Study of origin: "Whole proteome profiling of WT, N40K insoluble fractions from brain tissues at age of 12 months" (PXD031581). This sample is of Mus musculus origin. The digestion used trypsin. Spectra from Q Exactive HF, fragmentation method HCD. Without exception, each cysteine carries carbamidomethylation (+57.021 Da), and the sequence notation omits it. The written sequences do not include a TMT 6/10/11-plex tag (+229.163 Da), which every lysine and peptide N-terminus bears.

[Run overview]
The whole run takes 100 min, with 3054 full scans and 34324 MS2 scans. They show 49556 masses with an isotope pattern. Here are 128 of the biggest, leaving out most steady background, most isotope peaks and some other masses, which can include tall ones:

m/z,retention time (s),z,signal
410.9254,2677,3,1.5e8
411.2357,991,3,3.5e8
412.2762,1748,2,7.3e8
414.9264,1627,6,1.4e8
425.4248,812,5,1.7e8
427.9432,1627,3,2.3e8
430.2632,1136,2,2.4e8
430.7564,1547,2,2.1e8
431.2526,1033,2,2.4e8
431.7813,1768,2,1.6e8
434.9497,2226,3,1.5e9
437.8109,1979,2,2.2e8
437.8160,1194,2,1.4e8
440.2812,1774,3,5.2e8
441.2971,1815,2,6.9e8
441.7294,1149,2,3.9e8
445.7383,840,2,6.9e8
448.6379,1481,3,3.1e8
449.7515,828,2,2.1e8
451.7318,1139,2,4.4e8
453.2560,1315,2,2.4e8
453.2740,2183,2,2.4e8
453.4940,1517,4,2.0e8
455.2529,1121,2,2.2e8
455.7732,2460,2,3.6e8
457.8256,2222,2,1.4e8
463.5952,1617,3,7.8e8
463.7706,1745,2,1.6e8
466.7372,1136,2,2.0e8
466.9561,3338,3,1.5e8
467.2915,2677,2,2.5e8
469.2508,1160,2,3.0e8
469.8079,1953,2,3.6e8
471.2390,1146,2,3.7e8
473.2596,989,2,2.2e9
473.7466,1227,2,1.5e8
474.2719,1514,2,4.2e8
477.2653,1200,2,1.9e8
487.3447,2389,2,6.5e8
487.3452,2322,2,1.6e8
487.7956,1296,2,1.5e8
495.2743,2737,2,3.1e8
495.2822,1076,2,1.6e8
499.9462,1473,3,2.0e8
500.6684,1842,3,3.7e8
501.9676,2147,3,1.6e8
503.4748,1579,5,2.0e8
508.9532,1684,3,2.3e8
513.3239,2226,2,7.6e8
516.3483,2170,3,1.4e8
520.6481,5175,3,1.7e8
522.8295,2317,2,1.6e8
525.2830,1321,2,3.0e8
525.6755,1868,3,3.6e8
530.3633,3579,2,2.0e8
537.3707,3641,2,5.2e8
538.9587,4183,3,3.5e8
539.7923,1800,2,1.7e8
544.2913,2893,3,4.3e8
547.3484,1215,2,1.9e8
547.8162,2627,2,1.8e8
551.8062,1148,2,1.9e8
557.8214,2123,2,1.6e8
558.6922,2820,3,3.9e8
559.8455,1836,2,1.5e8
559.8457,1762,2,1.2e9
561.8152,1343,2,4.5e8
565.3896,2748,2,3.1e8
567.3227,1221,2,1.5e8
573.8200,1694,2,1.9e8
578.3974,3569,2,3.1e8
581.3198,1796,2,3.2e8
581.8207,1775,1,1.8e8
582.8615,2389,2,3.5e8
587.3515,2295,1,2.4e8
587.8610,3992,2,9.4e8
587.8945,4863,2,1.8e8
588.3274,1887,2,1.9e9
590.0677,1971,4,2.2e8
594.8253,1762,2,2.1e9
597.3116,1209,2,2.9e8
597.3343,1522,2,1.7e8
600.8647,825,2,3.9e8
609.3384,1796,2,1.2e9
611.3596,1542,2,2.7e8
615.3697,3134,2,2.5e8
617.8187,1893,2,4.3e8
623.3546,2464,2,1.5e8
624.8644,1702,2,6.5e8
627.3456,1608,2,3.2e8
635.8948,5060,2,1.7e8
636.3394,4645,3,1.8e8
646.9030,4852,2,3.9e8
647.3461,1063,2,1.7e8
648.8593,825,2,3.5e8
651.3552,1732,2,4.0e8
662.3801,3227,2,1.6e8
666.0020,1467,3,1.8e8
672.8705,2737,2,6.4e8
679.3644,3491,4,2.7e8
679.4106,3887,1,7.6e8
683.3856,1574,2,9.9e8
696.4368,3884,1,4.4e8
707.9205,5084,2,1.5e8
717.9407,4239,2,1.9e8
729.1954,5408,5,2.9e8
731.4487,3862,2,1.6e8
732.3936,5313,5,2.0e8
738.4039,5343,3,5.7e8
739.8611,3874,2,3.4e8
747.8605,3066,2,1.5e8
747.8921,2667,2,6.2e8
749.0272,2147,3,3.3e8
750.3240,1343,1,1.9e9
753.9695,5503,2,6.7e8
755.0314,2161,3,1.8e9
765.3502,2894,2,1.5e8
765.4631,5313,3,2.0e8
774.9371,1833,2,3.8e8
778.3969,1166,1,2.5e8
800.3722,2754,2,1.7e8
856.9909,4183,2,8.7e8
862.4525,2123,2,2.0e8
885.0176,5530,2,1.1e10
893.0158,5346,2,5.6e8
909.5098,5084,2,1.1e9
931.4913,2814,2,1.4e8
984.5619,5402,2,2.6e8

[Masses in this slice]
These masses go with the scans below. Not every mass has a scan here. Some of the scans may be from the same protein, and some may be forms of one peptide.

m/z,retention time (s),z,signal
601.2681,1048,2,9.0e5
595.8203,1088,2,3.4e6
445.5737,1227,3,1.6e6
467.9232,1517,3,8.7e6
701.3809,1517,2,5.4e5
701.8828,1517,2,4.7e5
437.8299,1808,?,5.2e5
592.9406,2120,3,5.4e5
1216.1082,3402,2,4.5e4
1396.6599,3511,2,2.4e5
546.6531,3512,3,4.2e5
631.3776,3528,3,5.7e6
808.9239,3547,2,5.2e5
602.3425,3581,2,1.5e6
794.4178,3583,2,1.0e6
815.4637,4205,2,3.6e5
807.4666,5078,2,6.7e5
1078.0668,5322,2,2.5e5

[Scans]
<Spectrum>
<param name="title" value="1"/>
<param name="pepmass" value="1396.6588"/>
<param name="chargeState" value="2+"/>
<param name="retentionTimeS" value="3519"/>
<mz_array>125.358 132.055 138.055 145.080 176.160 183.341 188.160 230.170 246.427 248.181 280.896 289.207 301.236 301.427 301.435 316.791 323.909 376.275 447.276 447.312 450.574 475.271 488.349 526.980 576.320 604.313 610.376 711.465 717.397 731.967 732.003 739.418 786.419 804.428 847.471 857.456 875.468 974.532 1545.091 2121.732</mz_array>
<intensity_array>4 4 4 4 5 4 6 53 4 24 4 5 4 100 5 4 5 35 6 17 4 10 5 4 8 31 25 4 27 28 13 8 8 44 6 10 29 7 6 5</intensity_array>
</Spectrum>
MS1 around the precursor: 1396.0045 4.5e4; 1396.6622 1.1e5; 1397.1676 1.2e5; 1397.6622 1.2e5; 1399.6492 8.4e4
Suggested sequence: SGTELSAVGSVCSDADCQEYAK - fairly high
Explained peaks:
* 230.170 = intact tag
* 289.207 = a1+
* 376.275 = y1+
* 447.276 = a3+
* 447.312 = y2+
* 475.271 = b3+
* 576.320 = a4+
* 604.313 = b4+
* 610.376 = y3+
* 717.397 = b5+
* 739.418 = y4+
* 786.419 = b6-H2O+
* 804.428 = b6+
* 847.471 = a7+
* 857.456 = b7-H2O+
* 875.468 = b7+
* 974.532 = b8+

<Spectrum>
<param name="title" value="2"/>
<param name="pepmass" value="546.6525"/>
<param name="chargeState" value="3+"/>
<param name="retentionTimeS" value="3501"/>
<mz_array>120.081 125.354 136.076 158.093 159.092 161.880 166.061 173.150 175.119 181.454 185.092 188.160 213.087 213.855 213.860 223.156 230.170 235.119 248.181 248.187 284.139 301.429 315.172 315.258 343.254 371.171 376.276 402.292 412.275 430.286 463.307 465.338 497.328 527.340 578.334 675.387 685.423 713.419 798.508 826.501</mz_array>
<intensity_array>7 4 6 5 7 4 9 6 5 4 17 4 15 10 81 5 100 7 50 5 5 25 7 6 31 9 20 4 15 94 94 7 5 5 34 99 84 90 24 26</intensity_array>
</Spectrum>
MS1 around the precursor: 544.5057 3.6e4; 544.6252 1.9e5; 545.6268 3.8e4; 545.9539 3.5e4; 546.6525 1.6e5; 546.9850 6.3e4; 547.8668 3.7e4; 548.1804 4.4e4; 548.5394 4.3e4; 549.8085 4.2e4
Suggested sequence: LSPWIHPDSK - high
Explained peaks:
* 159.092 = imm W
* 185.092 = internal SP
* 213.087 = internal PD
* 230.170 = intact tag
* 235.119 = internal HP
* 284.139 = internal PW
* 315.258 = a1+
* 343.254 = b1+
* 371.171 = internal SPW
* 376.276 = y1+
* 402.292 = a2+
* 412.275 = b2-H2O+
* 430.286 = b2+
* 463.307 = y2+
* 527.340 = b3+
* 578.334 = y3+
* 675.387 = y4+
* 685.423 = a4+
* 713.419 = b4+
* 798.508 = a5+
* 826.501 = b5+

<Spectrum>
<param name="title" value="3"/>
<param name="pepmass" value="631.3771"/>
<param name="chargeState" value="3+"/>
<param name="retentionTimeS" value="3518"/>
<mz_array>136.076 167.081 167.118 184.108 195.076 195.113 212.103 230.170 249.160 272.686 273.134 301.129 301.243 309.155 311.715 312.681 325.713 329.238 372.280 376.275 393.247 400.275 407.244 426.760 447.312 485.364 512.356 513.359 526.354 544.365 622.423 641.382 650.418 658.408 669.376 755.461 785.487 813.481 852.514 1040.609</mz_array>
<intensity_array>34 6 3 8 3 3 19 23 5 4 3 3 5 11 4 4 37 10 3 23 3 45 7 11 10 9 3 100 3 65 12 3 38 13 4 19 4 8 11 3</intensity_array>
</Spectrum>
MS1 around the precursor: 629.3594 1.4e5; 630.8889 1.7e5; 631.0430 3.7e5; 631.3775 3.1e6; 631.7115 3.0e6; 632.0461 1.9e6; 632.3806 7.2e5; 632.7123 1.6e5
Suggested sequence: VAIHYINPPNPAK - high
Explained peaks:
* 136.076 = imm Y
* 167.118 = internal PP-CO
* 184.108 = internal NP-CO
* 195.113 = internal PP
* 212.103 = internal NP
* 230.170 = intact tag
* 272.686 = y3++
* 273.134 = internal HY-CO
* 301.129 = internal HY
* 301.243 = a1+
* 309.155 = internal NPP
* 325.713 = b4++
* 329.238 = b1+
* 372.280 = a2+
* 376.275 = y1+
* 400.275 = b2+
* 407.244 = b5++
* 426.760 = y6++
* 447.312 = y2+
* 485.364 = a3+
* 513.359 = b3+
* 526.354 = y3-H2O+
* 544.365 = y3+
* 622.423 = a4+
* 641.382 = y4-NH3+
* 650.418 = b4+
* 658.408 = y4+
* 755.461 = y5+
* 785.487 = a5+
* 813.481 = b5+
* 852.514 = y6+
* 1040.609 = b7+

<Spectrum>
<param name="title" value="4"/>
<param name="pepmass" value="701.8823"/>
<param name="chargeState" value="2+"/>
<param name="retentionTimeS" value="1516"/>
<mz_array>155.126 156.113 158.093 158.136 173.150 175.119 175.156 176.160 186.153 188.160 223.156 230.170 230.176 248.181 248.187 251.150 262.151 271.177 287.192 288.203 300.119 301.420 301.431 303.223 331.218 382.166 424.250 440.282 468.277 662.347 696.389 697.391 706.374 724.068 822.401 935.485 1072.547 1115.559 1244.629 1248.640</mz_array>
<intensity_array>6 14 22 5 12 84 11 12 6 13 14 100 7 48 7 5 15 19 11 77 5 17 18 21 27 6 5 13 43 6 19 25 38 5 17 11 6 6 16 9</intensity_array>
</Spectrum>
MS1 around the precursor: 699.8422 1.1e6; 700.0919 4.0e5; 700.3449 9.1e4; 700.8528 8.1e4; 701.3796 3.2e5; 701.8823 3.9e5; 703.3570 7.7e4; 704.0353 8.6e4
Suggested sequence: THIDTSTELR selected as M+1 - high
Explained peaks:
* 158.093 = y1-NH3+
* 175.119 = y1+
* 223.156 = internal HI-CO
* 230.170 = intact tag
* 251.150 = internal HI
* 271.177 = y2-NH3+
* 288.203 = y2+
* 303.223 = a1+
* 331.218 = b1+
* 440.282 = a2+
* 468.277 = b2+
* 696.389 = b4+
* 697.391 = b4+ 13C
* 706.374 = y6+

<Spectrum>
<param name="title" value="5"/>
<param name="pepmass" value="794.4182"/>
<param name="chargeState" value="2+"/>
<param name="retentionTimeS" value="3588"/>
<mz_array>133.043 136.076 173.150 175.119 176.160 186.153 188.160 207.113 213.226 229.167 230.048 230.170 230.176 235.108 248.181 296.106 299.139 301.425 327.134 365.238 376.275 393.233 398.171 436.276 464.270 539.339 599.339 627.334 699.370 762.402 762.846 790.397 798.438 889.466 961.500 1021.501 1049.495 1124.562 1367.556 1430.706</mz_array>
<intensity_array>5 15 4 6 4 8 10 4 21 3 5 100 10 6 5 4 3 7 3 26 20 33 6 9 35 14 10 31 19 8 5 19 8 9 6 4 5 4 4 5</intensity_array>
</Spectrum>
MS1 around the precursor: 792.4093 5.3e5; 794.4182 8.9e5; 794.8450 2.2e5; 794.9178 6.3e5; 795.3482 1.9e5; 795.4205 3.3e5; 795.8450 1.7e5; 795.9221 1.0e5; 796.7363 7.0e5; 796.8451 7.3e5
Suggested sequence: YAYYVCYK - high
Explained peaks:
* 133.043 = imm C(cam)
* 136.076 = imm Y
* 207.113 = internal AY-CO
* 230.170 = intact tag
* 235.108 = internal AY
* 299.139 = internal YY-CO
* 327.134 = internal YY
* 365.238 = a1+
* 376.275 = y1+
* 393.233 = b1+
* 398.171 = internal AYY
* 436.276 = a2+
* 464.270 = b2+
* 539.339 = y2+
* 599.339 = a3+
* 627.334 = b3+
* 699.370 = y3+
* 762.402 = a4+
* 790.397 = b4+
* 798.438 = y4+
* 889.466 = b5+
* 961.500 = y5+
* 1021.501 = a6+
* 1049.495 = b6+
* 1124.562 = y6+

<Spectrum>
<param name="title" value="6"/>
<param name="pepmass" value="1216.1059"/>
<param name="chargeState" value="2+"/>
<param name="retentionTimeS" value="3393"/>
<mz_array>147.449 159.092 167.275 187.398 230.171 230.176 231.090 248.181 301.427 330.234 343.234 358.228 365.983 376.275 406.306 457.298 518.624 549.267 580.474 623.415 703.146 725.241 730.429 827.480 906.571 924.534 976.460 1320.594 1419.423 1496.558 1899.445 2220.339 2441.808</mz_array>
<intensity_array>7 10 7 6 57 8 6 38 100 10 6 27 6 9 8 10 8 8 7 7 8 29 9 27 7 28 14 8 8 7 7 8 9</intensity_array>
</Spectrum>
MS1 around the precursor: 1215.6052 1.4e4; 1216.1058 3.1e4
Suggested sequence: QVSEGMDGTADWPPPQEK selected as M+1 - fairly high
Explained peaks:
* 159.092 = imm W
* 230.171 = intact tag
* 330.234 = a1+
* 358.228 = b1+
* 376.275 = y1+
* 457.298 = b2+
* 549.267 = internal PPPQE
* 730.429 = y4+
* 827.480 = y5+
* 924.534 = y6+
* 976.460 = b7+
* 1320.594 = b11+

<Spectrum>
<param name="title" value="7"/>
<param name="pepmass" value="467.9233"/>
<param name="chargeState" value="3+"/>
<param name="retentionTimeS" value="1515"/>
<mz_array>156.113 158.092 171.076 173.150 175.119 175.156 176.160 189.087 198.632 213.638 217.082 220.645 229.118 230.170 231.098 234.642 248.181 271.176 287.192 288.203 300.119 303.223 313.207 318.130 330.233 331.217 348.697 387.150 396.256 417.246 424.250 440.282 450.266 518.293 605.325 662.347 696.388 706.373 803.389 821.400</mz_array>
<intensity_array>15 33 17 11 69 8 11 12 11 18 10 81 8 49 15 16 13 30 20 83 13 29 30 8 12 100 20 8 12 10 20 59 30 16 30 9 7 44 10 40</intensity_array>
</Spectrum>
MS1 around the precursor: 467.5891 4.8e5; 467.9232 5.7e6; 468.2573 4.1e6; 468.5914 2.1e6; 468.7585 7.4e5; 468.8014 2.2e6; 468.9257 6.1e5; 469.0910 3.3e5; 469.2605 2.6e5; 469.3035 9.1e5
Suggested sequence: THIDTSTELR - high
Explained peaks:
* 158.092 = y1-NH3+
* 171.076 = internal TS-H2O
* 175.119 = y1+
* 189.087 = internal TS
* 217.082 = internal DT
* 229.118 = internal ID
* 230.170 = intact tag
* 231.098 = internal TE
* 234.642 = b2++
* 271.176 = y2-NH3+
* 288.203 = y2+
* 300.119 = internal STE-H2O
* 303.223 = a1+
* 318.130 = internal STE
* 331.217 = b1+
* 348.697 = b4++
* 417.246 = y3+
* 440.282 = a2+
* 450.266 = b2-H2O+
* 518.293 = y4+
* 605.325 = y5+
* 696.388 = b4+
* 706.373 = y6+
* 803.389 = y7-H2O+
* 821.400 = y7+

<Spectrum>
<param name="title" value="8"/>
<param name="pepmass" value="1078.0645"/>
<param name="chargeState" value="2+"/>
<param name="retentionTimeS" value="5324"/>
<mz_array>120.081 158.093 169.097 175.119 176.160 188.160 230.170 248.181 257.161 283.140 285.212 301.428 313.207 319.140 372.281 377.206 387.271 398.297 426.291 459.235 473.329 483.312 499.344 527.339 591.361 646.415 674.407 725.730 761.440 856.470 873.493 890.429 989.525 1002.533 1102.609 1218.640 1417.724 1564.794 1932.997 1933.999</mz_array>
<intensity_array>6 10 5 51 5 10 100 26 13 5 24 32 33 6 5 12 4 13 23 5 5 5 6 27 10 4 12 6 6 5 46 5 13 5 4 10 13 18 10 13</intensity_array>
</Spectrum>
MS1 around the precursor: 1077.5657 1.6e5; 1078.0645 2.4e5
Suggested sequence: M[+15.9949]LTFSNNVEPANGFLVR selected as M+1 - low or M[+15.9949]LTFSN[+0.9840]NVEPANGFLVR - very low or M[+15.9949]LTFSNN[+0.9840]VEPANGFLVR - very low
Explained peaks (first sequence):
* 120.081 = imm F
* 158.093 = y1-NH3+
* 175.119 = y1+
* 230.170 = intact tag
* 257.161 = y2-NH3+
* 283.140 = internal PAN
* 319.140 = internal NGF
* 377.206 = b1+
* 387.271 = y3+
* 426.291 = b2-CH4SO+
* 527.339 = b3-CH4SO+
* 591.361 = y5+
* 674.407 = b4-CH4SO+
* 761.440 = b5-CH4SO+
* 856.470 = y8-NH3+
* 873.493 = y8+
* 989.525 = b7-CH4SO+
* 1002.533 = y9+

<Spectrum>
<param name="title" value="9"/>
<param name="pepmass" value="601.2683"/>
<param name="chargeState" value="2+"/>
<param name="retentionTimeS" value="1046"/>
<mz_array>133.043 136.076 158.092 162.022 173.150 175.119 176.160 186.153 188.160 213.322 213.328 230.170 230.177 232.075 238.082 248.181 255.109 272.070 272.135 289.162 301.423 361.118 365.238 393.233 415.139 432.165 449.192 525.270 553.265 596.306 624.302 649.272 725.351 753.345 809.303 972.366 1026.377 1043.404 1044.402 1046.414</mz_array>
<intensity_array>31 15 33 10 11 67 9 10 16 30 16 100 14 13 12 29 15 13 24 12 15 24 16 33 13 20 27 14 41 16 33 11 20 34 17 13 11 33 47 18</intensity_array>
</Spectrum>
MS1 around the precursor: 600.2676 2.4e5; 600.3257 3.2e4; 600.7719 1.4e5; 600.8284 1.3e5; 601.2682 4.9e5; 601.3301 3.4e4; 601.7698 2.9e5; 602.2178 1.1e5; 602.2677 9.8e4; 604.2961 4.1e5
Suggested sequence: YCAECNR - high
Explained peaks:
* 133.043 = imm C(cam)
* 136.076 = imm Y
* 158.092 = y1-NH3+
* 175.119 = y1+
* 230.170 = intact tag
* 232.075 = internal CA
* 272.135 = y2-NH3+
* 289.162 = y2+
* 361.118 = internal CAE
* 365.238 = a1+
* 393.233 = b1+
* 432.165 = y3-NH3+
* 449.192 = y3+
* 525.270 = a2+
* 553.265 = b2+
* 596.306 = a3+
* 624.302 = b3+
* 649.272 = y5+
* 725.351 = a4+
* 753.345 = b4+
* 809.303 = y6+

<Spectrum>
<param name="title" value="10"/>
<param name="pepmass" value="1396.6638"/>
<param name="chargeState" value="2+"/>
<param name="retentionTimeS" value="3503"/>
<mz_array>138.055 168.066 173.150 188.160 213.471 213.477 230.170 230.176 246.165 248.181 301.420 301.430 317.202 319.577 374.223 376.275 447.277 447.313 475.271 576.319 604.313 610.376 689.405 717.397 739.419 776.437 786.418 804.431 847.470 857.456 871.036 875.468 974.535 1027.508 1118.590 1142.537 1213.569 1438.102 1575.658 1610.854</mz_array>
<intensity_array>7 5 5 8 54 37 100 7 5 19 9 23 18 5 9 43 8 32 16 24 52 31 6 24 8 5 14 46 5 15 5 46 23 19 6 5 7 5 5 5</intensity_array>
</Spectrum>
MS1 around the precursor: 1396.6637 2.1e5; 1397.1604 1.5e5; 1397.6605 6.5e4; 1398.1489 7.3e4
Same precursor as scan 1 and at about the same time. The peaks in common include scan 1's b5+, b6+, b7+, b8+, y1+, y2+, y3+ and y4+.
Suggested sequence: SGTELSAVGSVCSDADCQEYAK - high
Explained peaks:
* 230.170 = intact tag
* 317.202 = b1+
* 374.223 = b2+
* 376.275 = y1+
* 447.277 = a3+
* 447.313 = y2+
* 475.271 = b3+
* 576.319 = a4+
* 604.313 = b4+
* 610.376 = y3+
* 689.405 = a5+
* 717.397 = b5+
* 739.419 = y4+
* 776.437 = a6+
* 786.418 = b6-H2O+
* 804.431 = b6+
* 847.470 = a7+
* 857.456 = b7-H2O+
* 875.468 = b7+
* 974.535 = b8+
* 1027.508 = y6+
* 1118.590 = b10+
* 1142.537 = y7+
* 1213.569 = y8+
* 1575.658 = y11+

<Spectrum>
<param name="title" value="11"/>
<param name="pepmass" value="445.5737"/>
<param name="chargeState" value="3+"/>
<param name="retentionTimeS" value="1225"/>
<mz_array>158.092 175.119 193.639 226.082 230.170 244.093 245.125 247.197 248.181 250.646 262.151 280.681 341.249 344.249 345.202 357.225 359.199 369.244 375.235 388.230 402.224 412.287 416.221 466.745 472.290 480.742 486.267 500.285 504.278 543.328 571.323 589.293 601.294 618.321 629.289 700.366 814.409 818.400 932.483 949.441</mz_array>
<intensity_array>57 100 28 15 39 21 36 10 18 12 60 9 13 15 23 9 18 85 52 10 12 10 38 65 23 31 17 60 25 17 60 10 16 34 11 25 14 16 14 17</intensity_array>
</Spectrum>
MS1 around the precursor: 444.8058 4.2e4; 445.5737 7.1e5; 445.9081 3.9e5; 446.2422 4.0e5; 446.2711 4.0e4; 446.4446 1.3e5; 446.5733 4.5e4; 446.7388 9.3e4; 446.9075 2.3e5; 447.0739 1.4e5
Suggested sequence: RMAENELSR - high
Explained peaks:
* 158.092 = y1-NH3+
* 175.119 = y1+
* 193.639 = b1++
* 226.082 = internal EN-H2O
* 230.170 = intact tag
* 244.093 = internal EN
* 245.125 = y2-NH3+
* 250.646 = b2-NH3++
* 262.151 = y2+
* 357.225 = y3-H2O+
* 359.199 = b4++
* 375.235 = y3+
* 416.221 = b5++
* 480.742 = b6++
* 486.267 = y4-H2O+
* 500.285 = b2-NH3+
* 504.278 = y4+
* 571.323 = b3-NH3+
* 601.294 = y5-NH3+
* 618.321 = y5+
* 700.366 = b4-NH3+
* 814.409 = b5-NH3+
* 818.400 = y7+
* 949.441 = y8+

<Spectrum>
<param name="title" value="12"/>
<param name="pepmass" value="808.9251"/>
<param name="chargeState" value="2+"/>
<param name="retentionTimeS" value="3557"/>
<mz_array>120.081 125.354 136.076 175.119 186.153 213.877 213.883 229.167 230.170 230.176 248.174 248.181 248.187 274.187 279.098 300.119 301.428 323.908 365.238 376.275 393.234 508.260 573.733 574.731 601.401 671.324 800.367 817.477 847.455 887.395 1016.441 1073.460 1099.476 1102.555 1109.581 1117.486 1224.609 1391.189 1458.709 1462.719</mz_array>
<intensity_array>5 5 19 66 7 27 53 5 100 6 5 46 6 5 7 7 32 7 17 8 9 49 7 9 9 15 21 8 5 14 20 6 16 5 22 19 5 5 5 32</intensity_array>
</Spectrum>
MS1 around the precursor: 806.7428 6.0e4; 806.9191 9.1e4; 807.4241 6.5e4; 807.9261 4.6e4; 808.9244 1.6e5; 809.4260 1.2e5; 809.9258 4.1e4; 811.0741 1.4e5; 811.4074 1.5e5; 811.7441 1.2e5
Suggested sequence: YDYESETLIVR - high
Explained peaks:
* 136.076 = imm Y
* 175.119 = y1+
* 230.170 = intact tag
* 274.187 = y2+
* 279.098 = internal DY
* 365.238 = a1+
* 393.234 = b1+
* 508.260 = b2+
* 601.401 = y5+
* 671.324 = b3+
* 800.367 = b4+
* 817.477 = y7+
* 887.395 = b5+
* 1016.441 = b6+
* 1099.476 = b7-H2O+
* 1109.581 = y9+
* 1117.486 = b7+
* 1224.609 = y10+

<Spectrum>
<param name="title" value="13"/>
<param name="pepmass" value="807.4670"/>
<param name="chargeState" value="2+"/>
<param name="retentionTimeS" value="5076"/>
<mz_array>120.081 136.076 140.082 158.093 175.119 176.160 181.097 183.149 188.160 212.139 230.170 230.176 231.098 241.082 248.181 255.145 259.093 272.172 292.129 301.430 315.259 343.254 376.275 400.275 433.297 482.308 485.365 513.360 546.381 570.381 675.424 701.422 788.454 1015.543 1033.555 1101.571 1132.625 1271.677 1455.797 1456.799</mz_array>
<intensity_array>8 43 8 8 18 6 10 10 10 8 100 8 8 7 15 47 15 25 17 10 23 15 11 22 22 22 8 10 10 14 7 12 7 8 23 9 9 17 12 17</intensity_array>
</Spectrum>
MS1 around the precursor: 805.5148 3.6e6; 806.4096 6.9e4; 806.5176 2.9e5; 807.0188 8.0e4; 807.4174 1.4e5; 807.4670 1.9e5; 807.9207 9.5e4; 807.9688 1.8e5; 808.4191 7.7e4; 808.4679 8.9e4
Suggested sequence: LGLGMSSGTVPIPR - high
Explained peaks:
* 158.093 = y1-NH3+
* 175.119 = y1+
* 230.170 = intact tag
* 255.145 = y2-NH3+
* 272.172 = y2+
* 315.259 = a1+
* 343.254 = b1+
* 400.275 = b2+
* 482.308 = y4+
* 485.365 = a3+
* 513.360 = b3+
* 570.381 = b4+
* 701.422 = b5+
* 788.454 = b6+
* 1015.543 = b9-H2O+
* 1033.555 = b9+
* 1101.571 = y11+
* 1132.625 = b10+
* 1271.677 = y13+

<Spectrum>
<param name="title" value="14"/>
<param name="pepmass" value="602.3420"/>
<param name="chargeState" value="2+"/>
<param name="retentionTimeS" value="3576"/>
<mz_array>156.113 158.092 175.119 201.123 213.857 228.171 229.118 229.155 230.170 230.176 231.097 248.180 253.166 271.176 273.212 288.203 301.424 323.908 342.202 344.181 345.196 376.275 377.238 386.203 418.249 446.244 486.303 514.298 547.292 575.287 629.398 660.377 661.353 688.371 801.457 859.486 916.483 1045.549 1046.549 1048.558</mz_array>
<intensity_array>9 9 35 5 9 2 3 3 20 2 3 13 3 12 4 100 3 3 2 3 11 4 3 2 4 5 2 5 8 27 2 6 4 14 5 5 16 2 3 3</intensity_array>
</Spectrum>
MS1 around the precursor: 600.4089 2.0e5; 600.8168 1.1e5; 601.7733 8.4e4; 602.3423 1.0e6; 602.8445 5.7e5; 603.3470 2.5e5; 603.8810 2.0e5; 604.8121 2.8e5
Suggested sequence: DTELLDLR - high
Explained peaks:
* 158.092 = y1-NH3+
* 175.119 = y1+
* 201.123 = internal LD-CO
* 229.118 = internal LD
* 230.170 = intact tag
* 231.097 = internal TE
* 271.176 = y2-NH3+
* 288.203 = y2+
* 342.202 = internal LLD
* 344.181 = internal TEL
* 345.196 = b1+
* 386.203 = y3-NH3+
* 418.249 = a2+
* 446.244 = b2+
* 547.292 = a3+
* 575.287 = b3+
* 629.398 = y5+
* 660.377 = a4+
* 688.371 = b4+
* 801.457 = b5+
* 859.486 = y7+
* 916.483 = b6+

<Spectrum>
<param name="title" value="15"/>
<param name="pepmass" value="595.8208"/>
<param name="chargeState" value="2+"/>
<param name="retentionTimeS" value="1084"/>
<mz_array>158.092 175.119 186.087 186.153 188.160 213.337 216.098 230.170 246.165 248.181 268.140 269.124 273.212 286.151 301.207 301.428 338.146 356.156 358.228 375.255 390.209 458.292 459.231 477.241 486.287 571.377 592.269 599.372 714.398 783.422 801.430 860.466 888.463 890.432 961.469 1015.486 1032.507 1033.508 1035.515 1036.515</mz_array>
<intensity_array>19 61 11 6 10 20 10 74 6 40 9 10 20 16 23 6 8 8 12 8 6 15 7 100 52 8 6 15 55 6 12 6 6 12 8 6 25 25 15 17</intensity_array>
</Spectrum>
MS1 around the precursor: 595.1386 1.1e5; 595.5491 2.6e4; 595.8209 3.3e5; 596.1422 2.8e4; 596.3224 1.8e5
Suggested sequence: AGQLDSSQR - high
Explained peaks:
* 158.092 = y1-NH3+
* 175.119 = y1+
* 186.087 = internal GQ
* 216.098 = internal SQ
* 230.170 = intact tag
* 273.212 = a1+
* 286.151 = y2-NH3+
* 301.207 = b1+
* 358.228 = b2+
* 390.209 = y3+
* 458.292 = a3+
* 459.231 = y4-H2O+
* 477.241 = y4+
* 486.287 = b3+
* 571.377 = a4+
* 592.269 = y5+
* 599.372 = b4+
* 714.398 = b5+
* 783.422 = b6-H2O+
* 801.430 = b6+
* 860.466 = a7+
* 888.463 = b7+
* 890.432 = y8+

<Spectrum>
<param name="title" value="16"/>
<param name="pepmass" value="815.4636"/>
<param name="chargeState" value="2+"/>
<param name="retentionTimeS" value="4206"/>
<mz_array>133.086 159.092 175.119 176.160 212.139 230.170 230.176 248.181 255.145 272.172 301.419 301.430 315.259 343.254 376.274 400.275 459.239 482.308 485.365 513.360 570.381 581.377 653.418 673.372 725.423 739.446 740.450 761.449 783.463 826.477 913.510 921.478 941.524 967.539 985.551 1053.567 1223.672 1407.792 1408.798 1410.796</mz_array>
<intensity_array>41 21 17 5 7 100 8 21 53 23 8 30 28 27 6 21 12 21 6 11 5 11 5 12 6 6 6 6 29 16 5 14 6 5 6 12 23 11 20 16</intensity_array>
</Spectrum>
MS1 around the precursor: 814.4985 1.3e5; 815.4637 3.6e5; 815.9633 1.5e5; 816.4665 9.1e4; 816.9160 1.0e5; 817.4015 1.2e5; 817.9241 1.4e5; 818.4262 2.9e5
Against scan 13, this peptide measures about 15.99 Da heavier. The peaks in common include that scan's b1+, b2+, b3+, b4+, y1+, y2+ and y4+.
Suggested sequence: LGLGM[+15.9949]SSGTVPIPR - high
Explained peaks:
* 175.119 = y1+
* 230.170 = intact tag
* 255.145 = y2-NH3+
* 272.172 = y2+
* 315.259 = a1+
* 343.254 = b1+
* 400.275 = b2+
* 482.308 = y4+
* 485.365 = a3+
* 513.360 = b3+
* 570.381 = b4+
* 581.377 = y5+
* 653.418 = b5-CH4SO+
* 739.446 = y7+
* 740.450 = b6-CH4SO+
* 783.463 = precursor-CH4SO++
* 826.477 = y8+
* 913.510 = y9+
* 985.551 = b9-CH4SO+
* 1053.567 = y11-CH4SO+
* 1223.672 = y13-CH4SO+

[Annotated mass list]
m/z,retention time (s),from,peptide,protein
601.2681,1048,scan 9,YCAECNR,Dnajc14
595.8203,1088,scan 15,AGQLDSSQR,Nav1
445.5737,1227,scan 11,RMAENELSR,Dnajc14
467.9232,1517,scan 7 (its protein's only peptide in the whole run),THIDTSTELR,Ppfia2 (rests on one peptide)
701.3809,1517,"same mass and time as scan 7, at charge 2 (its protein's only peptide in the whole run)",THIDTSTELR,Ppfia2 (rests on one peptide)
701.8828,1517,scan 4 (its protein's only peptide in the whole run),THIDTSTELR selected as M+1,Ppfia2 (rests on one peptide)
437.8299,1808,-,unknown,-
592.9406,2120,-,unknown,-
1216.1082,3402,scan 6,QVSEGMDGTADWPPPQEK selected as M+1,Herc2
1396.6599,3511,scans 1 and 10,SGTELSAVGSVCSDADCQEYAK,Mycbp2
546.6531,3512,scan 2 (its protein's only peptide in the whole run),LSPWIHPDSK,Prmt5 (rests on one peptide)
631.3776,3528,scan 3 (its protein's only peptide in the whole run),VAIHYINPPNPAK,Rae1 (rests on one peptide)
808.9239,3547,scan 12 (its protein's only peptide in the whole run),YDYESETLIVR,Syt6 (rests on one peptide)
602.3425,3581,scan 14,DTELLDLR,Nav1
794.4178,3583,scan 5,YAYYVCYK,Mycbp2
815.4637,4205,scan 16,LGLGM[+15.9949]SSGTVPIPR,Herc2
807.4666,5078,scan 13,LGLGMSSGTVPIPR,Herc2
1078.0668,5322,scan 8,M[+15.9949]LTFSNNVEPANGFLVR selected as M+1 (uncertain),Nav1

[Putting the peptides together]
- Scans 1, 5 and 10: 2 peptides of E3 ubiquitin-protein ligase MYCBP2 (Mycbp2, Q7TPH6). These scans cover residues 4434-4455 and 4610-4617 of its 4749 residues.
- Scans 6, 13 and 16: 2 peptides of E3 ubiquitin-protein ligase HERC2 (Herc2, Q4U2R1). These scans cover residues 809-826 and 3025-3038 of its 4836 residues.
- Scans 8, 14 and 15: 3 peptides of Neuron navigator 1 (Nav1, Q8CH77). These scans cover residues 928-936, 1134-1141 and 1674-1690 of its 1875 residues.
- Scans 9 and 11: 2 peptides of DnaJ homolog subfamily C member 14 (Dnajc14, Q921R4). These scans cover residues 508-516 and 559-565 of its 703 residues.